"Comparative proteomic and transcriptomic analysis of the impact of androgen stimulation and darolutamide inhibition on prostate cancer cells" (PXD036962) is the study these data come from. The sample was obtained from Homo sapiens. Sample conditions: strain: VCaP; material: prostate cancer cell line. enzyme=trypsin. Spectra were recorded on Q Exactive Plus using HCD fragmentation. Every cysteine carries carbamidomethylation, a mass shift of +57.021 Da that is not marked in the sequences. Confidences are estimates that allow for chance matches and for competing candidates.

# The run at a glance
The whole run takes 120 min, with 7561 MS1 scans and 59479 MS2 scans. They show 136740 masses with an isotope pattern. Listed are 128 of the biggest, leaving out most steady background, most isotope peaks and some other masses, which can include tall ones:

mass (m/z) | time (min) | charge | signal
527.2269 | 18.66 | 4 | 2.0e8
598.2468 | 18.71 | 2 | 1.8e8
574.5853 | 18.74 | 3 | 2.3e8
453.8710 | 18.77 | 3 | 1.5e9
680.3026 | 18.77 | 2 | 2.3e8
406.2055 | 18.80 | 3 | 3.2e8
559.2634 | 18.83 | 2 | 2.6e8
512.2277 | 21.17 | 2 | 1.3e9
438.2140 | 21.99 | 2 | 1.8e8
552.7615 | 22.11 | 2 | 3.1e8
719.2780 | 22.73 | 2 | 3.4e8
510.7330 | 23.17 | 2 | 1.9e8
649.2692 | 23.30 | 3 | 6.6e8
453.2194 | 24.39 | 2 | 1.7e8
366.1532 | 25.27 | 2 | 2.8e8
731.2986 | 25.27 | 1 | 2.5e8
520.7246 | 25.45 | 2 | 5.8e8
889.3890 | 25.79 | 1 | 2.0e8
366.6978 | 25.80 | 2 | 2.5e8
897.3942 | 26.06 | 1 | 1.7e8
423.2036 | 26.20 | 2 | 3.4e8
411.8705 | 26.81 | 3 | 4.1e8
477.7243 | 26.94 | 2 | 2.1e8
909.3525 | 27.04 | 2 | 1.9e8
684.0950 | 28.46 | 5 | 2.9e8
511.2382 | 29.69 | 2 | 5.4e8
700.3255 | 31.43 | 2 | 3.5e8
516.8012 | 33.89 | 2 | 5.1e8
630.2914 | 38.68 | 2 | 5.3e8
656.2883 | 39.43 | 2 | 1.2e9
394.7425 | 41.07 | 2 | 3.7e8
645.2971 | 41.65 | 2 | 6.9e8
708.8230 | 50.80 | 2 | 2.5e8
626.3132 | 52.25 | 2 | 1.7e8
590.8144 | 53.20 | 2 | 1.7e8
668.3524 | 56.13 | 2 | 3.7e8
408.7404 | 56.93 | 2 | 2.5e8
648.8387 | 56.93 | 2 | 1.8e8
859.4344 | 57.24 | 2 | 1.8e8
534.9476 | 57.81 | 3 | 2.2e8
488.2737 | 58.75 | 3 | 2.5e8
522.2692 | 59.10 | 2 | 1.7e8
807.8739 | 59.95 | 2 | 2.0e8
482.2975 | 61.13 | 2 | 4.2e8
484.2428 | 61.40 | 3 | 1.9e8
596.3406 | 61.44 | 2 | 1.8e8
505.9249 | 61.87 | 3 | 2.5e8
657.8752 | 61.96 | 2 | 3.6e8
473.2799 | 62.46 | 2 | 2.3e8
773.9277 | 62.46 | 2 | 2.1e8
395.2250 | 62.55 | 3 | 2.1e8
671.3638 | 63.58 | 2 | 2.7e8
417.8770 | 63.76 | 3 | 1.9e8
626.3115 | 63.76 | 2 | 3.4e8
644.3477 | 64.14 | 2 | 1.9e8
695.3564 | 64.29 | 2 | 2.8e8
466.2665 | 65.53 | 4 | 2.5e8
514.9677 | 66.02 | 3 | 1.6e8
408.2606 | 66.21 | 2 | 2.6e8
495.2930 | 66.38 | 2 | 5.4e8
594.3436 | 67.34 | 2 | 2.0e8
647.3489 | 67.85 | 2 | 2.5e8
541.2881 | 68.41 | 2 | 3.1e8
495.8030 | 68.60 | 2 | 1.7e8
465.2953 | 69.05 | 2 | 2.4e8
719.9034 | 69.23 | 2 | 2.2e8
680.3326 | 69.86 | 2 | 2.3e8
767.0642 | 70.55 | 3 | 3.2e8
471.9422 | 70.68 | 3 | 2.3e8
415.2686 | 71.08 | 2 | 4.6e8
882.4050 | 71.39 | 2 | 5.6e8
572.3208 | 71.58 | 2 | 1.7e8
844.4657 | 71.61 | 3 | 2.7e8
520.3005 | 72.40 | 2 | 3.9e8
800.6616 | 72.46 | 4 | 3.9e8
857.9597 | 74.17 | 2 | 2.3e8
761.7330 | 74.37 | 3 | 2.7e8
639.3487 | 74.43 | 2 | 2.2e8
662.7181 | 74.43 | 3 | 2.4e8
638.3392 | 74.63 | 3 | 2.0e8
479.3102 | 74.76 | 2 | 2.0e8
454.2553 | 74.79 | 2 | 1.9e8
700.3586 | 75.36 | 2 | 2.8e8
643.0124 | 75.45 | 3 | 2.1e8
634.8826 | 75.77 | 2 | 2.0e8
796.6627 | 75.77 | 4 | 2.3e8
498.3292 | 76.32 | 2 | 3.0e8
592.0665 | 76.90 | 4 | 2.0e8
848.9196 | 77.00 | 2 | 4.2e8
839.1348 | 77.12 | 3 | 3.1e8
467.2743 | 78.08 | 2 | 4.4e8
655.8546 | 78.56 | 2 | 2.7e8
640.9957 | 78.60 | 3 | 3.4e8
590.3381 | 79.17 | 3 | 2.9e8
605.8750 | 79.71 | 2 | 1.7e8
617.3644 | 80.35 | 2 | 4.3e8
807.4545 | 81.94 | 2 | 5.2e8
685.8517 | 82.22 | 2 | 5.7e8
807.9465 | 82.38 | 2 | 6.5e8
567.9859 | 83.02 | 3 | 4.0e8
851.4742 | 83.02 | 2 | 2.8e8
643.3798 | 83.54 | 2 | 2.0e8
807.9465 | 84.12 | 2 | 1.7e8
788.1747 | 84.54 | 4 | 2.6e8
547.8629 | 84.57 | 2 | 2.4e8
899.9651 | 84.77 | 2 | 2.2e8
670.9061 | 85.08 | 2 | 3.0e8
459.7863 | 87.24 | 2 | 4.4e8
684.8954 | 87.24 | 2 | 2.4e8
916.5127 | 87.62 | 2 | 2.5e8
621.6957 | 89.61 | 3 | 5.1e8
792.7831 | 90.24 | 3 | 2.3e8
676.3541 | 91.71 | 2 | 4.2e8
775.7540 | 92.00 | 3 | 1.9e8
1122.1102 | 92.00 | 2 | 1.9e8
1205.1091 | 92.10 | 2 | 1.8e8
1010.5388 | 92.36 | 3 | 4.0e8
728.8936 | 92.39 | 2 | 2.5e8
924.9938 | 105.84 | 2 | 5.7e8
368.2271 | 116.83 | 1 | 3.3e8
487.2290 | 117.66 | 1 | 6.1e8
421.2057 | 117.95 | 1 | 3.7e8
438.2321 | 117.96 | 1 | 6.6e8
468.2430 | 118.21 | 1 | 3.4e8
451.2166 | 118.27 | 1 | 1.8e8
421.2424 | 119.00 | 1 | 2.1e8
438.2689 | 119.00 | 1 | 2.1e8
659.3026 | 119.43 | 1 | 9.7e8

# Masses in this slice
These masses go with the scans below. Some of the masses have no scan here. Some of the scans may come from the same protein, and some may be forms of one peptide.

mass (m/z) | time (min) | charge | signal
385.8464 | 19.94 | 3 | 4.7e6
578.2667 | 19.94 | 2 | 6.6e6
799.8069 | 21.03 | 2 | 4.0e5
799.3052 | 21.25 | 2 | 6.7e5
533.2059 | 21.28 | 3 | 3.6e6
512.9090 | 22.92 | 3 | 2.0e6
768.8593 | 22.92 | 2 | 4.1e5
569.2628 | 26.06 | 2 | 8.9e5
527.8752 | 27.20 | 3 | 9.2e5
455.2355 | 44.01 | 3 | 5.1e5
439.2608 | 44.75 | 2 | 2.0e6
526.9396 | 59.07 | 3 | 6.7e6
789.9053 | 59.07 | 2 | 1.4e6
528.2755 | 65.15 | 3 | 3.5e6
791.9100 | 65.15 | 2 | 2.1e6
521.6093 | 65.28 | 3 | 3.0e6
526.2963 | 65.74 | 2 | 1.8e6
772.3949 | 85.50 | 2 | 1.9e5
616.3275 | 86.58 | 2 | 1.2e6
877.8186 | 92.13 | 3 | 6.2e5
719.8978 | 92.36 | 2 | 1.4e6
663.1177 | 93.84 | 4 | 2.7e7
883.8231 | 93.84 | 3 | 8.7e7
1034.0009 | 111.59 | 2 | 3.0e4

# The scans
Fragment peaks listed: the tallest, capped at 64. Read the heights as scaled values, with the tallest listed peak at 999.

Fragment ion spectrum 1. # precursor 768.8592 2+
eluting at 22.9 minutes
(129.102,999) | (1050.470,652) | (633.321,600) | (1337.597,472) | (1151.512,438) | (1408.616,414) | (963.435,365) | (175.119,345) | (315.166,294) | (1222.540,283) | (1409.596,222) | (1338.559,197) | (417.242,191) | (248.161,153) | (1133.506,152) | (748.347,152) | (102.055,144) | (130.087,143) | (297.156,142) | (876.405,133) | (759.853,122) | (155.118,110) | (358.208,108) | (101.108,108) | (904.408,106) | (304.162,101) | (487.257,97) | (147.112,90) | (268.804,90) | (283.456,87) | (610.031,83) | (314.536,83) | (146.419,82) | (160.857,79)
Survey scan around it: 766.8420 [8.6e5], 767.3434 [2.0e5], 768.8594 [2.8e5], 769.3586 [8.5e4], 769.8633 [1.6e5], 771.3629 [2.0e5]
Rank 1: KADATSSQDSELER
Chance of being right: 0.99
Interpreted peaks: a1 (101.11), E immonium (102.06), y1 (175.12), b3-18 (297.16), y2 (304.16), b3 (315.17), y3 (417.24), b5 (487.26), y5 (633.32), y6 (748.35), precursor-18^2+ (759.85), y7 (876.41), b9 (904.41), y8 (963.44), y9 (1050.47), y10-18 (1133.51), y10 (1151.51), y12 (1337.60), y13 (1408.62)

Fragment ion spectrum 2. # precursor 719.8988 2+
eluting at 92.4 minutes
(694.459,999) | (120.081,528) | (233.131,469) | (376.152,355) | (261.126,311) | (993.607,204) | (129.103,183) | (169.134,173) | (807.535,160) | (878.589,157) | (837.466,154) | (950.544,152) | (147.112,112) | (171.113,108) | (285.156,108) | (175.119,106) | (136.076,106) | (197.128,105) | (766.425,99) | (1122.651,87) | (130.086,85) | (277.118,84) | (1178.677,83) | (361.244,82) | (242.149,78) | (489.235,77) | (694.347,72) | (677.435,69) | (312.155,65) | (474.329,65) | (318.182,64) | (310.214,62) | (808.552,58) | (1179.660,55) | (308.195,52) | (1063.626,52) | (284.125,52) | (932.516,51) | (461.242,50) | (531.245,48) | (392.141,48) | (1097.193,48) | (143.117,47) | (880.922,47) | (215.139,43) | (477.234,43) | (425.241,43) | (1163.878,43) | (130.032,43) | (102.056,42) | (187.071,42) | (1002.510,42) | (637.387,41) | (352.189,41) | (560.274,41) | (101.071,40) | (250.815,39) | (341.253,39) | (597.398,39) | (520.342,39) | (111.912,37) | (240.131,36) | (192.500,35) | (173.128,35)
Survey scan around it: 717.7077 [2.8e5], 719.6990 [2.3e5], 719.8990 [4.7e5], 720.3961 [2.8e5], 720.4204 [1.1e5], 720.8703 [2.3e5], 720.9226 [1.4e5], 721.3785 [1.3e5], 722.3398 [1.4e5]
Rank 1: M(ox)LDILAEYLTIK
Chance of being right: 0.99
Interpreted peaks: E immonium (102.06), y1-18 (129.10), y1-17 (130.09), Y immonium (136.08), y1 (147.11), b2-64 (197.13), a2 (233.13), b2 (261.13), b3-64 (312.16), y3 (361.24), b3 (376.15), a4 (461.24), y4 (474.33), int(LAEY) (477.23), b4 (489.24), y5 (637.39), y6 (766.43), y7 (837.47), y8 (950.54), y9 (1063.63), y10 (1178.68)
Probably mixed in: GLFEDALPPIVLR, 2+, precursor 720.42. Ions: b2 (171.11), y1 (175.12), b3 (318.18), y6 (694.46), y7 (807.54), y9 (993.61), y10 (1122.65)

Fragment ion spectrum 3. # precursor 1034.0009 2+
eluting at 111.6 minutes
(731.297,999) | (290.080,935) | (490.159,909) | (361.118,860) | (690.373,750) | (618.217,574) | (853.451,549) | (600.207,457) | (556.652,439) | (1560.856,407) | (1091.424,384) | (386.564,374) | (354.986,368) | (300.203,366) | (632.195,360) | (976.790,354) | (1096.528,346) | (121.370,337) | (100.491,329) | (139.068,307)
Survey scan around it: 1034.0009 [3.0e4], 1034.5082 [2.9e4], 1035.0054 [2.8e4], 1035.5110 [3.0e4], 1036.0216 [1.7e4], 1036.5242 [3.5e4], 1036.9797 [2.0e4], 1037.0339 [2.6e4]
Rank 1: (fo)-NM(ox)AEQIIQEIYSQIQSK
Chance of being right: 0.40
Not ruled out: other, 0.60
Interpreted peaks: b2 (290.08), b3 (361.12), b4 (490.16), b5-18 (600.21), b5 (618.22), y6 (690.37), b6 (731.30), y7 (853.45), y13-17 (1560.86)

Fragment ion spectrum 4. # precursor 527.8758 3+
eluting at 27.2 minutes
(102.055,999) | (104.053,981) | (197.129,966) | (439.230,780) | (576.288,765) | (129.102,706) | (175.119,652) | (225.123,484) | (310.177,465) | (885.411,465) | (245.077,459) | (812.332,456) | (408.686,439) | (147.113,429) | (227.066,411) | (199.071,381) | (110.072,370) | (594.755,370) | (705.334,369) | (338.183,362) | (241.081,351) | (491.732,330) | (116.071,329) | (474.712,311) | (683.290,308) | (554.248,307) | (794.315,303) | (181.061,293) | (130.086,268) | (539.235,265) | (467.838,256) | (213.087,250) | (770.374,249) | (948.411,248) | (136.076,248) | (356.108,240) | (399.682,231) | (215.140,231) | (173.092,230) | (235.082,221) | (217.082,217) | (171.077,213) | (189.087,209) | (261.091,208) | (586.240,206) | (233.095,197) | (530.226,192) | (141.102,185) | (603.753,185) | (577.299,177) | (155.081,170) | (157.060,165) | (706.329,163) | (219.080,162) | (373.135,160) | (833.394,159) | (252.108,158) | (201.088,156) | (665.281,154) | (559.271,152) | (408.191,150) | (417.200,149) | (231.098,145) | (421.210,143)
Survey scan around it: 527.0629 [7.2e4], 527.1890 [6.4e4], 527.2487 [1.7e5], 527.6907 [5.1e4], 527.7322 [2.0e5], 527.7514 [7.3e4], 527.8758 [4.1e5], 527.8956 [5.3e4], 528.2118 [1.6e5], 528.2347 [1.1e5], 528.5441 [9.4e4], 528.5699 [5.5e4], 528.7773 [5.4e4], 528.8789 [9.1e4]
Rank 1: EDMEEDQEHTYR
Chance of being right: 0.99
Interpreted peaks: a1 (102.06), M immonium (104.05), H immonium (110.07), Y immonium (136.08), y1 (175.12), a2 (217.08), b2-18 (227.07), int(ME-28) (233.10), b2 (245.08), int(ME) (261.09), y2 (338.18), int(EDQ) (373.14), y6-18^2+ (408.19), y6-17^2+ (408.69), y6^2+ (417.20), y3 (439.23), y7^2+ (474.71), y8-18^2+ (530.23), y8^2+ (539.24), y4 (576.29), y9-18^2+ (594.76), y9^2+ (603.75), y5 (705.33), y6 (833.39), y7 (948.41)

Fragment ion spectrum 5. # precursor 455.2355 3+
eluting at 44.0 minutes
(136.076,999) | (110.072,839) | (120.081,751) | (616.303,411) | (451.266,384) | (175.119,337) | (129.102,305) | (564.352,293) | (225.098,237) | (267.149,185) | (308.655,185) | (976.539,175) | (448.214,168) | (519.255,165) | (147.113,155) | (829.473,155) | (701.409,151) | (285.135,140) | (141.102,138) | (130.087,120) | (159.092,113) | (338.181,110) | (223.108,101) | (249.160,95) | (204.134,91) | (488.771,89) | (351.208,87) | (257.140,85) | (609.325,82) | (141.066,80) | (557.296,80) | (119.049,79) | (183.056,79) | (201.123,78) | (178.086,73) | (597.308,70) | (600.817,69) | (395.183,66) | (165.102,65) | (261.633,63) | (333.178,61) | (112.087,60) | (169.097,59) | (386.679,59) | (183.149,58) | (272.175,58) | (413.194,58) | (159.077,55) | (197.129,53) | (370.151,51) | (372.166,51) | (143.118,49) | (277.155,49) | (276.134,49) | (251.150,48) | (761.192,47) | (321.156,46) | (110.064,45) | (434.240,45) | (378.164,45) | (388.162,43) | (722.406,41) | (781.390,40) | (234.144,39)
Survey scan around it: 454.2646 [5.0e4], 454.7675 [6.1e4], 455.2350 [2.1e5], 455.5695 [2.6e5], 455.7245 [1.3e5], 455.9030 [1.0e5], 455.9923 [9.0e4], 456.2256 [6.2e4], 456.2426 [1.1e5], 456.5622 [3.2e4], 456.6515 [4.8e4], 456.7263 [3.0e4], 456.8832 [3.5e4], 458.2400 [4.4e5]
Rank 1: YSHFQHLLYR
Chance of being right: 0.99
Interpreted peaks: H immonium (110.07), R-17 immonium (112.09), F immonium (120.08), Y immonium (136.08), y1 (175.12), a2 (223.11), int(SH) (225.10), int(LY-28) (249.16), int(HL) (251.15), int(HF-28) (257.14), int(FQ) (276.13), int(LY) (277.16), int(HF) (285.14), y2-17 (321.16), y2 (338.18), y5^2+ (351.21), b3-18 (370.15), int(SHF) (372.17), b3 (388.16), int(HFQ) (413.19), y3-17 (434.24), b7-18^2+ (448.21), y3 (451.27), y7^2+ (488.77), y8^2+ (557.30), y4 (564.35), y9^2+ (600.82), y5 (701.41), y6 (829.47), y7 (976.54)

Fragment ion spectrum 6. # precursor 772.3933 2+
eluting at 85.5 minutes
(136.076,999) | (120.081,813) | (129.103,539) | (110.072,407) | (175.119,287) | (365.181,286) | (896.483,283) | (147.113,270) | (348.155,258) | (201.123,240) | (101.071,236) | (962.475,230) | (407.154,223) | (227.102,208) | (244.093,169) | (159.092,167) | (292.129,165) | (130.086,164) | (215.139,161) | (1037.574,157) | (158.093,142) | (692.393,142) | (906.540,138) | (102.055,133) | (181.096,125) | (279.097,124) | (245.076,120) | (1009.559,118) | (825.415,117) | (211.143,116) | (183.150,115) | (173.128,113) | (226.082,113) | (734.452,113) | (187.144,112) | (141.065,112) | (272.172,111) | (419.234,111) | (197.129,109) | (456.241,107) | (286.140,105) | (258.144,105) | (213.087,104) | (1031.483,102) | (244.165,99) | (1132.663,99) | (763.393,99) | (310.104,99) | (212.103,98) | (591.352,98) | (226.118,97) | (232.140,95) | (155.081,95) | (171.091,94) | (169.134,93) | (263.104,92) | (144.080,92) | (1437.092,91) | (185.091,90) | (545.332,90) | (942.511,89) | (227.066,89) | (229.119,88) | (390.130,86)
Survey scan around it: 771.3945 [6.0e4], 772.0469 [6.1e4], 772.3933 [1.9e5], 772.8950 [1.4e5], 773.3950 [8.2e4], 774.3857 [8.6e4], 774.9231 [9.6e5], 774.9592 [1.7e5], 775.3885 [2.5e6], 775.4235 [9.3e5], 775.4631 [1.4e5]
Rank 1: QDYQLGFTLIW(diox)K
Chance of being right: 0.90
Interpreted peaks: a1 (101.07), F immonium (120.08), y1-18 (129.10), y1-17 (130.09), Y immonium (136.08), y1 (147.11), W immonium (159.09), int(TL-28) (187.14), int(TL-18) (197.13), int(TL) (215.14), b2-18 (226.08), b2-17 (227.07), b2 (244.09), int(DY) (279.10), int(YQ) (292.13), y2-17 (348.16), y2 (365.18), b3-17 (390.13), b3 (407.15), y4 (591.35), y5 (692.39), precursor-18^2+ (763.39), y7 (896.48), y8 (1009.56)

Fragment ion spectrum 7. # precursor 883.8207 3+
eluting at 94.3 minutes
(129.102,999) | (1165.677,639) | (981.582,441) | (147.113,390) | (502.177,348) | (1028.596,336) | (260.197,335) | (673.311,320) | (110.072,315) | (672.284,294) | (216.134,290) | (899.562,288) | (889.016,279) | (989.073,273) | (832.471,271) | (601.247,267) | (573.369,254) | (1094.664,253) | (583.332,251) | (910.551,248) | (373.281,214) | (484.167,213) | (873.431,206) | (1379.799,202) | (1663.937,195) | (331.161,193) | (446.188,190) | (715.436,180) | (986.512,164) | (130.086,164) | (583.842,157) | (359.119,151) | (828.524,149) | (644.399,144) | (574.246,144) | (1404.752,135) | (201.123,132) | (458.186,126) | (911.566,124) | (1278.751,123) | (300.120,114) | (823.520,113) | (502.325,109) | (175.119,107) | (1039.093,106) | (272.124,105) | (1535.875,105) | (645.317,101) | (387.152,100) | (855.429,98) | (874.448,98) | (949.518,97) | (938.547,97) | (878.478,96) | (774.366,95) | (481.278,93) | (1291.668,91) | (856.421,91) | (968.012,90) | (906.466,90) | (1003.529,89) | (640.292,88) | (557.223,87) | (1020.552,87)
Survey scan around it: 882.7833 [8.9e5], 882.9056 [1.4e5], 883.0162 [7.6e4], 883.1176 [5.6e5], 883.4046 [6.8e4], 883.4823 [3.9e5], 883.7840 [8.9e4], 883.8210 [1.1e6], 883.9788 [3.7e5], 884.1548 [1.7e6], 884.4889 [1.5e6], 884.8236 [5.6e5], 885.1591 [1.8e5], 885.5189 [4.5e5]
Rank 1: SKDDQVTVIGAGVTLHEALAAAELLK
Chance of being right: 0.99
Interpreted peaks: H immonium (110.07), y1-18 (129.10), y1-17 (130.09), y1 (147.11), int(VT) (201.12), b2 (216.13), y2 (260.20), int(AAE) (272.12), b3 (331.16), int(DDQ) (359.12), y3 (373.28), b4 (446.19), int(DDQV) (458.19), y4 (502.33), b5-17 (557.22), b5 (574.25), y11^2+ (583.33), y6 (644.40), a6 (645.32), b6 (673.31), y7 (715.44), b7 (774.37), y8 (828.52), y17^2+ (832.47), b8-18 (855.43), b8 (873.43), y18^2+ (889.02), y9 (899.56), y19^2+ (938.55), b19^2+ (968.01), b9 (986.51), y20^2+ (989.07), b20^2+ (1003.53), y10 (1028.60), y12 (1278.75), y13 (1379.80), y15 (1535.88), y17 (1663.94)

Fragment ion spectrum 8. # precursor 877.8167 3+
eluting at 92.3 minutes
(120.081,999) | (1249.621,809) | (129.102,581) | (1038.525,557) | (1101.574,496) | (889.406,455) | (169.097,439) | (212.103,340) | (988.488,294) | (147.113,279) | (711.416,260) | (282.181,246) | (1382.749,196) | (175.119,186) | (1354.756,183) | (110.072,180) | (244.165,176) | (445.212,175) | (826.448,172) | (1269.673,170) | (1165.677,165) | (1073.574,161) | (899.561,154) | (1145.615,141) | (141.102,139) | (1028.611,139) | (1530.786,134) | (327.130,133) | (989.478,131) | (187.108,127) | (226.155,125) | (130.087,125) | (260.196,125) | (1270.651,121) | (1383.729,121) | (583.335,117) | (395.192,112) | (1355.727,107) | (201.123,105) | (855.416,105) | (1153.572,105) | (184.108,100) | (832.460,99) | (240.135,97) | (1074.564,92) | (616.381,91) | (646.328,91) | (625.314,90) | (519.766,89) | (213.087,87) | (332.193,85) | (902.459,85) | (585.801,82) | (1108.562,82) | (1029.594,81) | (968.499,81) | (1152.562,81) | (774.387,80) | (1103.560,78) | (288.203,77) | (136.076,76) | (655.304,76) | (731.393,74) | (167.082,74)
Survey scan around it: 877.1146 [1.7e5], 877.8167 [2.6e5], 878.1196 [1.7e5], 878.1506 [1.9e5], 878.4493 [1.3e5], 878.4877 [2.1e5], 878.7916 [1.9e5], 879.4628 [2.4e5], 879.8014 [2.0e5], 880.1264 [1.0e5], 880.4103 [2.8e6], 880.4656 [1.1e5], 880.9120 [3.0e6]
Rank 1: SKDD(-h2o)QVTVIGAGVTLHEALAAAELLK
Chance of being right: 0.15
Not ruled out: SKD(-h2o)DQVTVIGAGVTLHEALAAAELLK, 0.15; SKDDQVT(-h2o)VIGAGVTLHEALAAAELLK, 0.05; other, 0.65
Interpreted peaks (best match): H immonium (110.07), y1-18 (129.10), y1-17 (130.09), y1 (147.11), y2 (260.20), y11^2+ (583.34), b6 (655.30), y17^2+ (832.46), b8 (855.42), y9 (899.56), b18^2+ (902.46), b9 (968.50), y10 (1028.61), y21-18^2+ (1029.59), b12 (1153.57), y11 (1165.68)

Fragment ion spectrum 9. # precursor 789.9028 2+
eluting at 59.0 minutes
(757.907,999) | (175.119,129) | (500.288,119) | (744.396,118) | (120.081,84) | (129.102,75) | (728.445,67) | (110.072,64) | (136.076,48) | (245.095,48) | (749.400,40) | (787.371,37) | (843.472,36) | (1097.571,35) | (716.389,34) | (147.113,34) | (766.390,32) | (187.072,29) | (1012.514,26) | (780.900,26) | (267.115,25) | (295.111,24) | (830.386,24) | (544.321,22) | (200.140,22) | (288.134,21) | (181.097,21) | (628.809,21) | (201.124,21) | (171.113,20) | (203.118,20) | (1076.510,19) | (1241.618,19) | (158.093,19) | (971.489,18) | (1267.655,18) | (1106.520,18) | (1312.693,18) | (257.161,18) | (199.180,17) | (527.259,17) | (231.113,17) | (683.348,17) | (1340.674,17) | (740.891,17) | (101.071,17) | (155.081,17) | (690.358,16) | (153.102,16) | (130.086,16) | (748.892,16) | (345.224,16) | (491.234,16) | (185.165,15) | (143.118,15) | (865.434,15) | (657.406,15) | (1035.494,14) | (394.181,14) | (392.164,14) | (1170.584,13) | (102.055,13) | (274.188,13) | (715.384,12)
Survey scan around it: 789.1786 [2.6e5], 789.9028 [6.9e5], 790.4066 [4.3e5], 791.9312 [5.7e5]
Rank 1: M(ox)FGIDRDAIAQAVR
Chance of being right: 0.99
Interpreted peaks: Q immonium (101.07), F immonium (120.08), y1-17 (158.09), y1 (175.12), b2-64 (231.11), y2-17 (257.16), a2 (267.12), y2 (274.19), b3-64 (288.13), b2 (295.11), y3 (345.22), y9^2+ (500.29), y5 (544.32), y6 (657.41), y13^2+ (716.39), y7 (728.45), precursor-64^2+ (757.91), precursor-18^2+ (780.90), b7-64 (787.37), y8 (843.47), b9-64 (971.49), b9 (1035.49), y10-17 (1097.57), b10 (1106.52), b11-64 (1170.58)

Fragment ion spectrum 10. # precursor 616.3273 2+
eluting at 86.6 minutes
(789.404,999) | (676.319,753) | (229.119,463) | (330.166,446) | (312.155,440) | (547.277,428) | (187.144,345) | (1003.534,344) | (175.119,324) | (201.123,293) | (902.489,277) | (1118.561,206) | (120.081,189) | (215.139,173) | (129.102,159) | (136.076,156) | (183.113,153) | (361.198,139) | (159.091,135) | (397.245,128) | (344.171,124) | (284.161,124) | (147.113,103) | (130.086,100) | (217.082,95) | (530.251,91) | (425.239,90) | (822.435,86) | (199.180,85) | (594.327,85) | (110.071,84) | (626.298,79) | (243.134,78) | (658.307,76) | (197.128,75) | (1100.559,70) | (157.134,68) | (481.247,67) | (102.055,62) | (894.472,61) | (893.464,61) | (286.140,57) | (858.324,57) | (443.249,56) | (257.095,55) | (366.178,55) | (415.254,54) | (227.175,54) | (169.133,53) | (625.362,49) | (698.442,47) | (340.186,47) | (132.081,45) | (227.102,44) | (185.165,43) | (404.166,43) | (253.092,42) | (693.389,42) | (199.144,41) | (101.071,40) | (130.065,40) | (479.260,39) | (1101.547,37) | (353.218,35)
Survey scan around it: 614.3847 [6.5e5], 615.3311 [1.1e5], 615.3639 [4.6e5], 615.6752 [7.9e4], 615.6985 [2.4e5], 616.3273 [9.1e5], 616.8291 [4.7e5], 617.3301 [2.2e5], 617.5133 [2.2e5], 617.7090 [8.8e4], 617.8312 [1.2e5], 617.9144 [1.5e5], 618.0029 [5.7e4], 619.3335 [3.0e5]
Rank 1: LDTLIEWWR
Chance of being right: 0.99
Interpreted peaks: E immonium (102.06), W immonium (159.09), y1 (175.12), int(TL-28) (187.14), int(TL-18) (197.13), int(LI-28) (199.18), a2 (201.12), int(TL) (215.14), int(DT) (217.08), int(LI) (227.18), b2 (229.12), int(IE) (243.13), b3-18 (312.16), b3 (330.17), y2-17 (344.17), y2 (361.20), a4 (415.25), b4-18 (425.24), b4 (443.25), y3-17 (530.25), y3 (547.28), y4-18 (658.31), y4 (676.32), y5 (789.40), y6 (902.49), y7 (1003.53), y8-18 (1100.56), y8 (1118.56)

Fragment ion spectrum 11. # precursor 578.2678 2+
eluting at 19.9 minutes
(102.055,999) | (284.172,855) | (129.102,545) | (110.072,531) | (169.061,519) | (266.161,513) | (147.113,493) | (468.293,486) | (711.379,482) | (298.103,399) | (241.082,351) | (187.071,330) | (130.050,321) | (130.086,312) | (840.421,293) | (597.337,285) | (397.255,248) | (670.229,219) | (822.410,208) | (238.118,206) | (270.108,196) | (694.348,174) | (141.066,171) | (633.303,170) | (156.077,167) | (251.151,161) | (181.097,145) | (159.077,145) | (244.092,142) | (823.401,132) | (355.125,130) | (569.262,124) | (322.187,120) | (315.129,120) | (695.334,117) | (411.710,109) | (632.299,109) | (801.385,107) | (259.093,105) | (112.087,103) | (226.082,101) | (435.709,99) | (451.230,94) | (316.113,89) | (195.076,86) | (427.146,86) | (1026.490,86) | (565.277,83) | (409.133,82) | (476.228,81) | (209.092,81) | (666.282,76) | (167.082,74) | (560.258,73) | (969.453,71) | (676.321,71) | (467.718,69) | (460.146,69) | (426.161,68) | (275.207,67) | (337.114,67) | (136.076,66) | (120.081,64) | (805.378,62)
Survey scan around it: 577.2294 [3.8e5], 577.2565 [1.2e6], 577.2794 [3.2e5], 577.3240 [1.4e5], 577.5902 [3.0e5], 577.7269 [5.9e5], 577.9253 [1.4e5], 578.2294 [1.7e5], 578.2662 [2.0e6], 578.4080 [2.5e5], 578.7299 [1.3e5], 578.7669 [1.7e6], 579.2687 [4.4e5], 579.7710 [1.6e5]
Rank 1: EGEENEALHK
Chance of being right: 0.99
Interpreted peaks: a1 (102.06), H immonium (110.07), y1-18 (129.10), y1-17 (130.09), y1 (147.11), a2 (159.08), b2-18 (169.06), b2 (187.07), int(EN-18) (226.08), int(EE-18) (241.08), int(EN) (244.09), int(LH) (251.15), int(EE) (259.09), y2-18 (266.16), y2 (284.17), b3-18 (298.10), int(NEA) (315.13), b3 (316.11), int(ALH) (322.19), y3 (397.26), y7-18^2+ (411.71), b4-18 (427.15), int(EALH) (451.23), y4 (468.29), y8-18^2+ (476.23), precursor-18^2+ (569.26), y5 (597.34), b6-18 (670.23), y6-17 (694.35), y6 (711.38), y7-18 (822.41), y7-17 (823.40), y7 (840.42), y9 (1026.49)

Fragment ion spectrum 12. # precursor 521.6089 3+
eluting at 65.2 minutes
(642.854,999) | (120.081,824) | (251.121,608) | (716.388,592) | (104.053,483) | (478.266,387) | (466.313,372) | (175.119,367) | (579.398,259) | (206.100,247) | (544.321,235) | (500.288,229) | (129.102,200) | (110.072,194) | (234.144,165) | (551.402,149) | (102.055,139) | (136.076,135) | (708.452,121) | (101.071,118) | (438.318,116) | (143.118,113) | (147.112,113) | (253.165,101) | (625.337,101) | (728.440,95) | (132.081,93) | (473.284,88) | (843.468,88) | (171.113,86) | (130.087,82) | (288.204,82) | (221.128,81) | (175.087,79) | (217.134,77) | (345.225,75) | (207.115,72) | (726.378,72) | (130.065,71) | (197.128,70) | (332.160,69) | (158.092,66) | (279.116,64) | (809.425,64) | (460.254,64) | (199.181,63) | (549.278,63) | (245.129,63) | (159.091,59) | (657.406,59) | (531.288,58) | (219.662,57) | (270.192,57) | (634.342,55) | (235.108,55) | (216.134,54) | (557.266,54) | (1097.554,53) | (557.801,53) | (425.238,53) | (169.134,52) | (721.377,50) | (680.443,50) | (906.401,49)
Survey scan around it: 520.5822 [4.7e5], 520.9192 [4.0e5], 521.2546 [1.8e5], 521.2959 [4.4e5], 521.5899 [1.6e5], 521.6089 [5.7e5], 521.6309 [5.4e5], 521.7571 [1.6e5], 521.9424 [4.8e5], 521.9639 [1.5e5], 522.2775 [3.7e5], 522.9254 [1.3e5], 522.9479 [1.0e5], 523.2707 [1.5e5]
Against scan 9, the neutral mass is about 15.99 Da lighter. Recurring here: scan 9's y1, y3, y5, y6, y7, y8, y9^2+ and y13^2+. Shifted by that mass: scan 9's b2 to 279.12.
Rank 1: MFGIDRDAIAQAVR
Chance of being right: 0.99
Interpreted peaks: Q immonium (101.07), M immonium (104.05), F immonium (120.08), int(GI-28) (143.12), y1-17 (158.09), int(GI) (171.11), y1 (175.12), a2 (251.12), b2 (279.12), y3 (345.23), y4 (473.28), y9^2+ (500.29), y5 (544.32), y10^2+ (557.80), y12-17^2+ (634.34), y12^2+ (642.85), y6 (657.41), y13^2+ (716.39), y7 (728.44), y8 (843.47)
Probably mixed in: IRPVIEQTFPFSK, 3+, precursor 521.29. Ions: y1 (147.11), y2 (234.14), b2 (270.19), b4 (466.31), y4 (478.27), b5 (579.40), y5 (625.34), y6 (726.38)

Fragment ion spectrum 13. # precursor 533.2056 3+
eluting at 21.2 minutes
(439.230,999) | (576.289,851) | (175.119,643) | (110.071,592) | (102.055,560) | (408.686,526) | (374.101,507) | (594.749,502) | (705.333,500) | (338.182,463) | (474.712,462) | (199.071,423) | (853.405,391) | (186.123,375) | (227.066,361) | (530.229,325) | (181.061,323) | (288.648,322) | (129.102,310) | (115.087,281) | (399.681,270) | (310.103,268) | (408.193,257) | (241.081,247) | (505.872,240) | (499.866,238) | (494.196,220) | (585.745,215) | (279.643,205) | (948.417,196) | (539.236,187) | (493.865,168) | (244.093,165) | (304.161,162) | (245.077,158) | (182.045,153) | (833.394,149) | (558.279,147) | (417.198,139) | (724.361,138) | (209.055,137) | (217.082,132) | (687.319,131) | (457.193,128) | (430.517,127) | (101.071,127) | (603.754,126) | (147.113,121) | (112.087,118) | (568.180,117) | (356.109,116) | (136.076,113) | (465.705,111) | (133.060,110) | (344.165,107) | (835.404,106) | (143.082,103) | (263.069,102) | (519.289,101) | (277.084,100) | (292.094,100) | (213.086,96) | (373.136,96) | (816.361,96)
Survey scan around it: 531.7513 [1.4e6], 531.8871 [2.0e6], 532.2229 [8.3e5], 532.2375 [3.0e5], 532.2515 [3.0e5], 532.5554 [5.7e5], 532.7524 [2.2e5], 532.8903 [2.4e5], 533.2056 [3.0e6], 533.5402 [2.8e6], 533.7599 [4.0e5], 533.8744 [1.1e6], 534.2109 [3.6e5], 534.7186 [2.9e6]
Against scan 4, the neutral mass is about 15.99 Da heavier. The peaks in common include that scan's y4, y5, y6, y6^2+, y7, y7^2+, y8^2+ and y9^2+.
Rank 1: EDM(ox)EEDQEHTYR
Chance of being right: 0.99
Interpreted peaks: Q immonium (101.07), a1 (102.06), H immonium (110.07), R-17 immonium (112.09), Y immonium (136.08), y1 (175.12), a2 (217.08), b2-18 (227.07), int(DQ) (244.09), b2 (245.08), int(DM(ox)) (263.07), int(M(ox)E) (277.08), y4-18^2+ (279.64), y4^2+ (288.65), y2 (338.18), y5-18^2+ (344.17), int(EDQ) (373.14), b3-18 (374.10), y6-18^2+ (408.19), y6-17^2+ (408.69), y6^2+ (417.20), y3 (439.23), y7-18^2+ (465.71), y7^2+ (474.71), y8-18^2+ (530.23), y8^2+ (539.24), y4-18 (558.28), y4 (576.29), y9-18^2+ (594.75), y9^2+ (603.75), y5-18 (687.32), y5 (705.33), y6-17 (816.36), y6 (833.39), y7 (948.42)

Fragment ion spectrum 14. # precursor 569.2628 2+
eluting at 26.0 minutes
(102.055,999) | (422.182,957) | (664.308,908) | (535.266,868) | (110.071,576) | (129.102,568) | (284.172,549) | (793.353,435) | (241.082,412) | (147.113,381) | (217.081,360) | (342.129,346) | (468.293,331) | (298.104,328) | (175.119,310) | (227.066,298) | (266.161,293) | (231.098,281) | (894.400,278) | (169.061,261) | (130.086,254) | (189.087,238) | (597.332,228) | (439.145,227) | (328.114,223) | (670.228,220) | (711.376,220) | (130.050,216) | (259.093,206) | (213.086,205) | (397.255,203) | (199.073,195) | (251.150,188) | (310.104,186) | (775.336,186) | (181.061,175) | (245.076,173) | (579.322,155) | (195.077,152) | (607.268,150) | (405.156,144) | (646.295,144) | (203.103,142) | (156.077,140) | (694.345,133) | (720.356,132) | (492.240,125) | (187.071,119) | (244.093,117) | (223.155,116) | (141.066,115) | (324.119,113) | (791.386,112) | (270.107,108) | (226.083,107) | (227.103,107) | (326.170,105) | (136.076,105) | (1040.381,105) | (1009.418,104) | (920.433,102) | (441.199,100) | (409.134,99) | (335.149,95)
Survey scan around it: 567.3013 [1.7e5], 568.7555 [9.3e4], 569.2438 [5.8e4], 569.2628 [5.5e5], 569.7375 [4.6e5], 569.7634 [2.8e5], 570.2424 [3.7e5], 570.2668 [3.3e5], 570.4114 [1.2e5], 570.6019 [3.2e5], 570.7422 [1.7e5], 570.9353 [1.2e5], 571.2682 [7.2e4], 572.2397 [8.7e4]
Against scan 11, the neutral mass is about 18.01 Da lighter. Shared peaks include scan 11's b2, y1, y2, y3, y4, y5 and y6.
Rank 1: EGEE(-h2o)NEALHK
Chance of being right: 0.60
Not ruled out: EGE(-h2o)ENEALHK, 0.25
Interpreted peaks (best match): a1 (102.06), H immonium (110.07), y1-18 (129.10), y1-17 (130.09), y1 (147.11), b2-18 (169.06), b2 (187.07), y2-18 (266.16), y2 (284.17), b3-18 (298.10), y3 (397.26), b4-18 (409.13), y4 (468.29), y5-18 (579.32), y5 (597.33), b6 (670.23), y6-17 (694.35), y6 (711.38)

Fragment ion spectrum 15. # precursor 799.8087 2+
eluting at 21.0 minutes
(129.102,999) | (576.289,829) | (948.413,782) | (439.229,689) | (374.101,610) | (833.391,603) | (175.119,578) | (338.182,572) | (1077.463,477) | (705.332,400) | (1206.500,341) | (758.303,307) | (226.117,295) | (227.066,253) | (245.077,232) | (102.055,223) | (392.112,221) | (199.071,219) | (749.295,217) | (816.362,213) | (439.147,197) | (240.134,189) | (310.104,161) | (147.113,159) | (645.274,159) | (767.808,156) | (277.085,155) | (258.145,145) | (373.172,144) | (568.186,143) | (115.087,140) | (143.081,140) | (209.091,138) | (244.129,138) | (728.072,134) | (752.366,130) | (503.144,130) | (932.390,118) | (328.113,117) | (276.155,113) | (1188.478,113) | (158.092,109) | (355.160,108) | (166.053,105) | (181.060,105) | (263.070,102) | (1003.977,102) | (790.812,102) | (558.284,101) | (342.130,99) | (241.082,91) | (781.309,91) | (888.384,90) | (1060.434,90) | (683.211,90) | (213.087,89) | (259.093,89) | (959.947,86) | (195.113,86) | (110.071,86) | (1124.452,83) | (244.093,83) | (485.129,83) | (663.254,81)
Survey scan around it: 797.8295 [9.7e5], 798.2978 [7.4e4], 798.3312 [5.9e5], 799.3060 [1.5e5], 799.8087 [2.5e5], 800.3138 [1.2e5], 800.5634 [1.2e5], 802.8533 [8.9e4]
Rank 1: EDM(ox)EEDQEHTYR with an M+1 precursor
Chance of being right: 0.99
Interpreted peaks: a1 (102.06), H immonium (110.07), y1-17 (158.09), y1 (175.12), b2-18 (227.07), int(EE-18) (241.08), int(DQ) (244.09), b2 (245.08), int(EE) (259.09), int(DM(ox)) (263.07), int(M(ox)E) (277.09), b3-64 (328.11), y2 (338.18), b3-18 (374.10), b3 (392.11), y3 (439.23), b4-18 (503.14), y4 (576.29), y5 (705.33), y6-17 (816.36), y6 (833.39), y7 (948.41), y8-17 (1060.43), y8 (1077.46), y9 (1206.50)

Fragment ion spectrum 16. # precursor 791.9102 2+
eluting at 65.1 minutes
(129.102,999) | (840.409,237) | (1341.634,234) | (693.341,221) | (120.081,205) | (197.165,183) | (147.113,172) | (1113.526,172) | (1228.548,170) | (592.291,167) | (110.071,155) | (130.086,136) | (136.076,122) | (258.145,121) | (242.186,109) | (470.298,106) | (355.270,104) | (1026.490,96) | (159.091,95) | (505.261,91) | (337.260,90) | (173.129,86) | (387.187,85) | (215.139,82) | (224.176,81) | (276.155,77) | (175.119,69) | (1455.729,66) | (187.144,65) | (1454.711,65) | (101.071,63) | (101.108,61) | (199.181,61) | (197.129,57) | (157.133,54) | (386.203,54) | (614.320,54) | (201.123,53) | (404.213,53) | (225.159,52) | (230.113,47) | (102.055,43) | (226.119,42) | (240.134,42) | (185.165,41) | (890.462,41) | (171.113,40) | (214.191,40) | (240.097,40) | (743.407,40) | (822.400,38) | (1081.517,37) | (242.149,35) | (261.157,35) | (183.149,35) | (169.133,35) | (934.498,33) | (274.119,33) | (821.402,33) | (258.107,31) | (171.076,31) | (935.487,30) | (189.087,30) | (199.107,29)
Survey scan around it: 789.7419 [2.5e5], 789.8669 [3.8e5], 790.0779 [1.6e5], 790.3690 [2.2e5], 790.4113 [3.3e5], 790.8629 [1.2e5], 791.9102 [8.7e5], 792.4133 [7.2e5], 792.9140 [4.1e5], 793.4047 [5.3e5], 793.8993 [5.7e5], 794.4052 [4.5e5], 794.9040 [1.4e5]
Rank 1: KLLDSWFTSTQEK
Chance of being right: 0.99
Interpreted peaks: Q immonium (101.07), a1 (101.11), E immonium (102.06), F immonium (120.08), y1-18 (129.10), y1-17 (130.09), y1 (147.11), W immonium (159.09), int(TS-18) (171.08), int(TS) (189.09), a2 (214.19), b2-18 (224.18), b2-17 (225.16), int(TQ) (230.11), int(QE-18) (240.10), b2 (242.19), int(QE) (258.11), y2-18 (258.15), int(SW) (274.12), y2 (276.16), b3-18 (337.26), b3 (355.27), y3-18 (386.20), y3-17 (387.19), y3 (404.21), b4 (470.30), y4 (505.26), y5 (592.29), y6 (693.34), b6 (743.41), y7-18 (822.40), y7 (840.41), y8 (1026.49), y9 (1113.53), y10 (1228.55), y11 (1341.63), y12 (1454.71)

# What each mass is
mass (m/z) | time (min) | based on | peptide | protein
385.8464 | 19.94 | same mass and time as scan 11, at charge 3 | EGEENEALHK | USP48
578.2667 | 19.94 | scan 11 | EGEENEALHK | USP48
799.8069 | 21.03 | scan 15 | EDM(ox)EEDQEHTYR with an M+1 precursor | TM9SF4
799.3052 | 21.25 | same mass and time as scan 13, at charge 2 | EDM(ox)EEDQEHTYR | TM9SF4
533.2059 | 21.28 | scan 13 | EDM(ox)EEDQEHTYR | TM9SF4
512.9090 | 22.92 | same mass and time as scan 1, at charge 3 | KADATSSQDSELER | EYA3
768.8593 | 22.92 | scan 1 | KADATSSQDSELER | EYA3
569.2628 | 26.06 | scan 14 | EGEE(-h2o)NEALHK (site uncertain) | USP48
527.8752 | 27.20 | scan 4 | EDMEEDQEHTYR | TM9SF4
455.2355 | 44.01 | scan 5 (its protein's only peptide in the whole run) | YSHFQHLLYR | HPS3 (rests on one peptide)
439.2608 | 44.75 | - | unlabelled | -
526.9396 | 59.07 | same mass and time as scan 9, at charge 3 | M(ox)FGIDRDAIAQAVR | TKT
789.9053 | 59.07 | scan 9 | M(ox)FGIDRDAIAQAVR | TKT
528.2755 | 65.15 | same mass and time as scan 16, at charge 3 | KLLDSWFTSTQEK | JAGN1
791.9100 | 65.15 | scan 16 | KLLDSWFTSTQEK | JAGN1
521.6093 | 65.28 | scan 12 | MFGIDRDAIAQAVR | TKT
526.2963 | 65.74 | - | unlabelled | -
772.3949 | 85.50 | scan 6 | QDYQLGFTLIW(diox)K | AIMP2
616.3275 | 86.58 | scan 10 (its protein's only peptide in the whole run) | LDTLIEWWR | TMEM168 (rests on one peptide)
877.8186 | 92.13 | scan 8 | SKDD(-h2o)QVTVIGAGVTLHEALAAAELLK (only a guess) | TKT, if the peptide is right
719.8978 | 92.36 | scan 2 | M(ox)LDILAEYLTIK | CHD2
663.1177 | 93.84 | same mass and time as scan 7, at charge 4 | SKDDQVTVIGAGVTLHEALAAAELLK | TKT
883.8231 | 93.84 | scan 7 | SKDDQVTVIGAGVTLHEALAAAELLK | TKT
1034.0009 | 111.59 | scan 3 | (fo)-NM(ox)AEQIIQEIYSQIQSK (only a guess) | TKT, if the peptide is right

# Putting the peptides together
- Scans 7, 9 and 12: 2 peptides of Transketolase (TKT, P29401). These scans cover residues 498-523 and 604-617 of its 623 residues. Scans 3 and 8 may belong here too.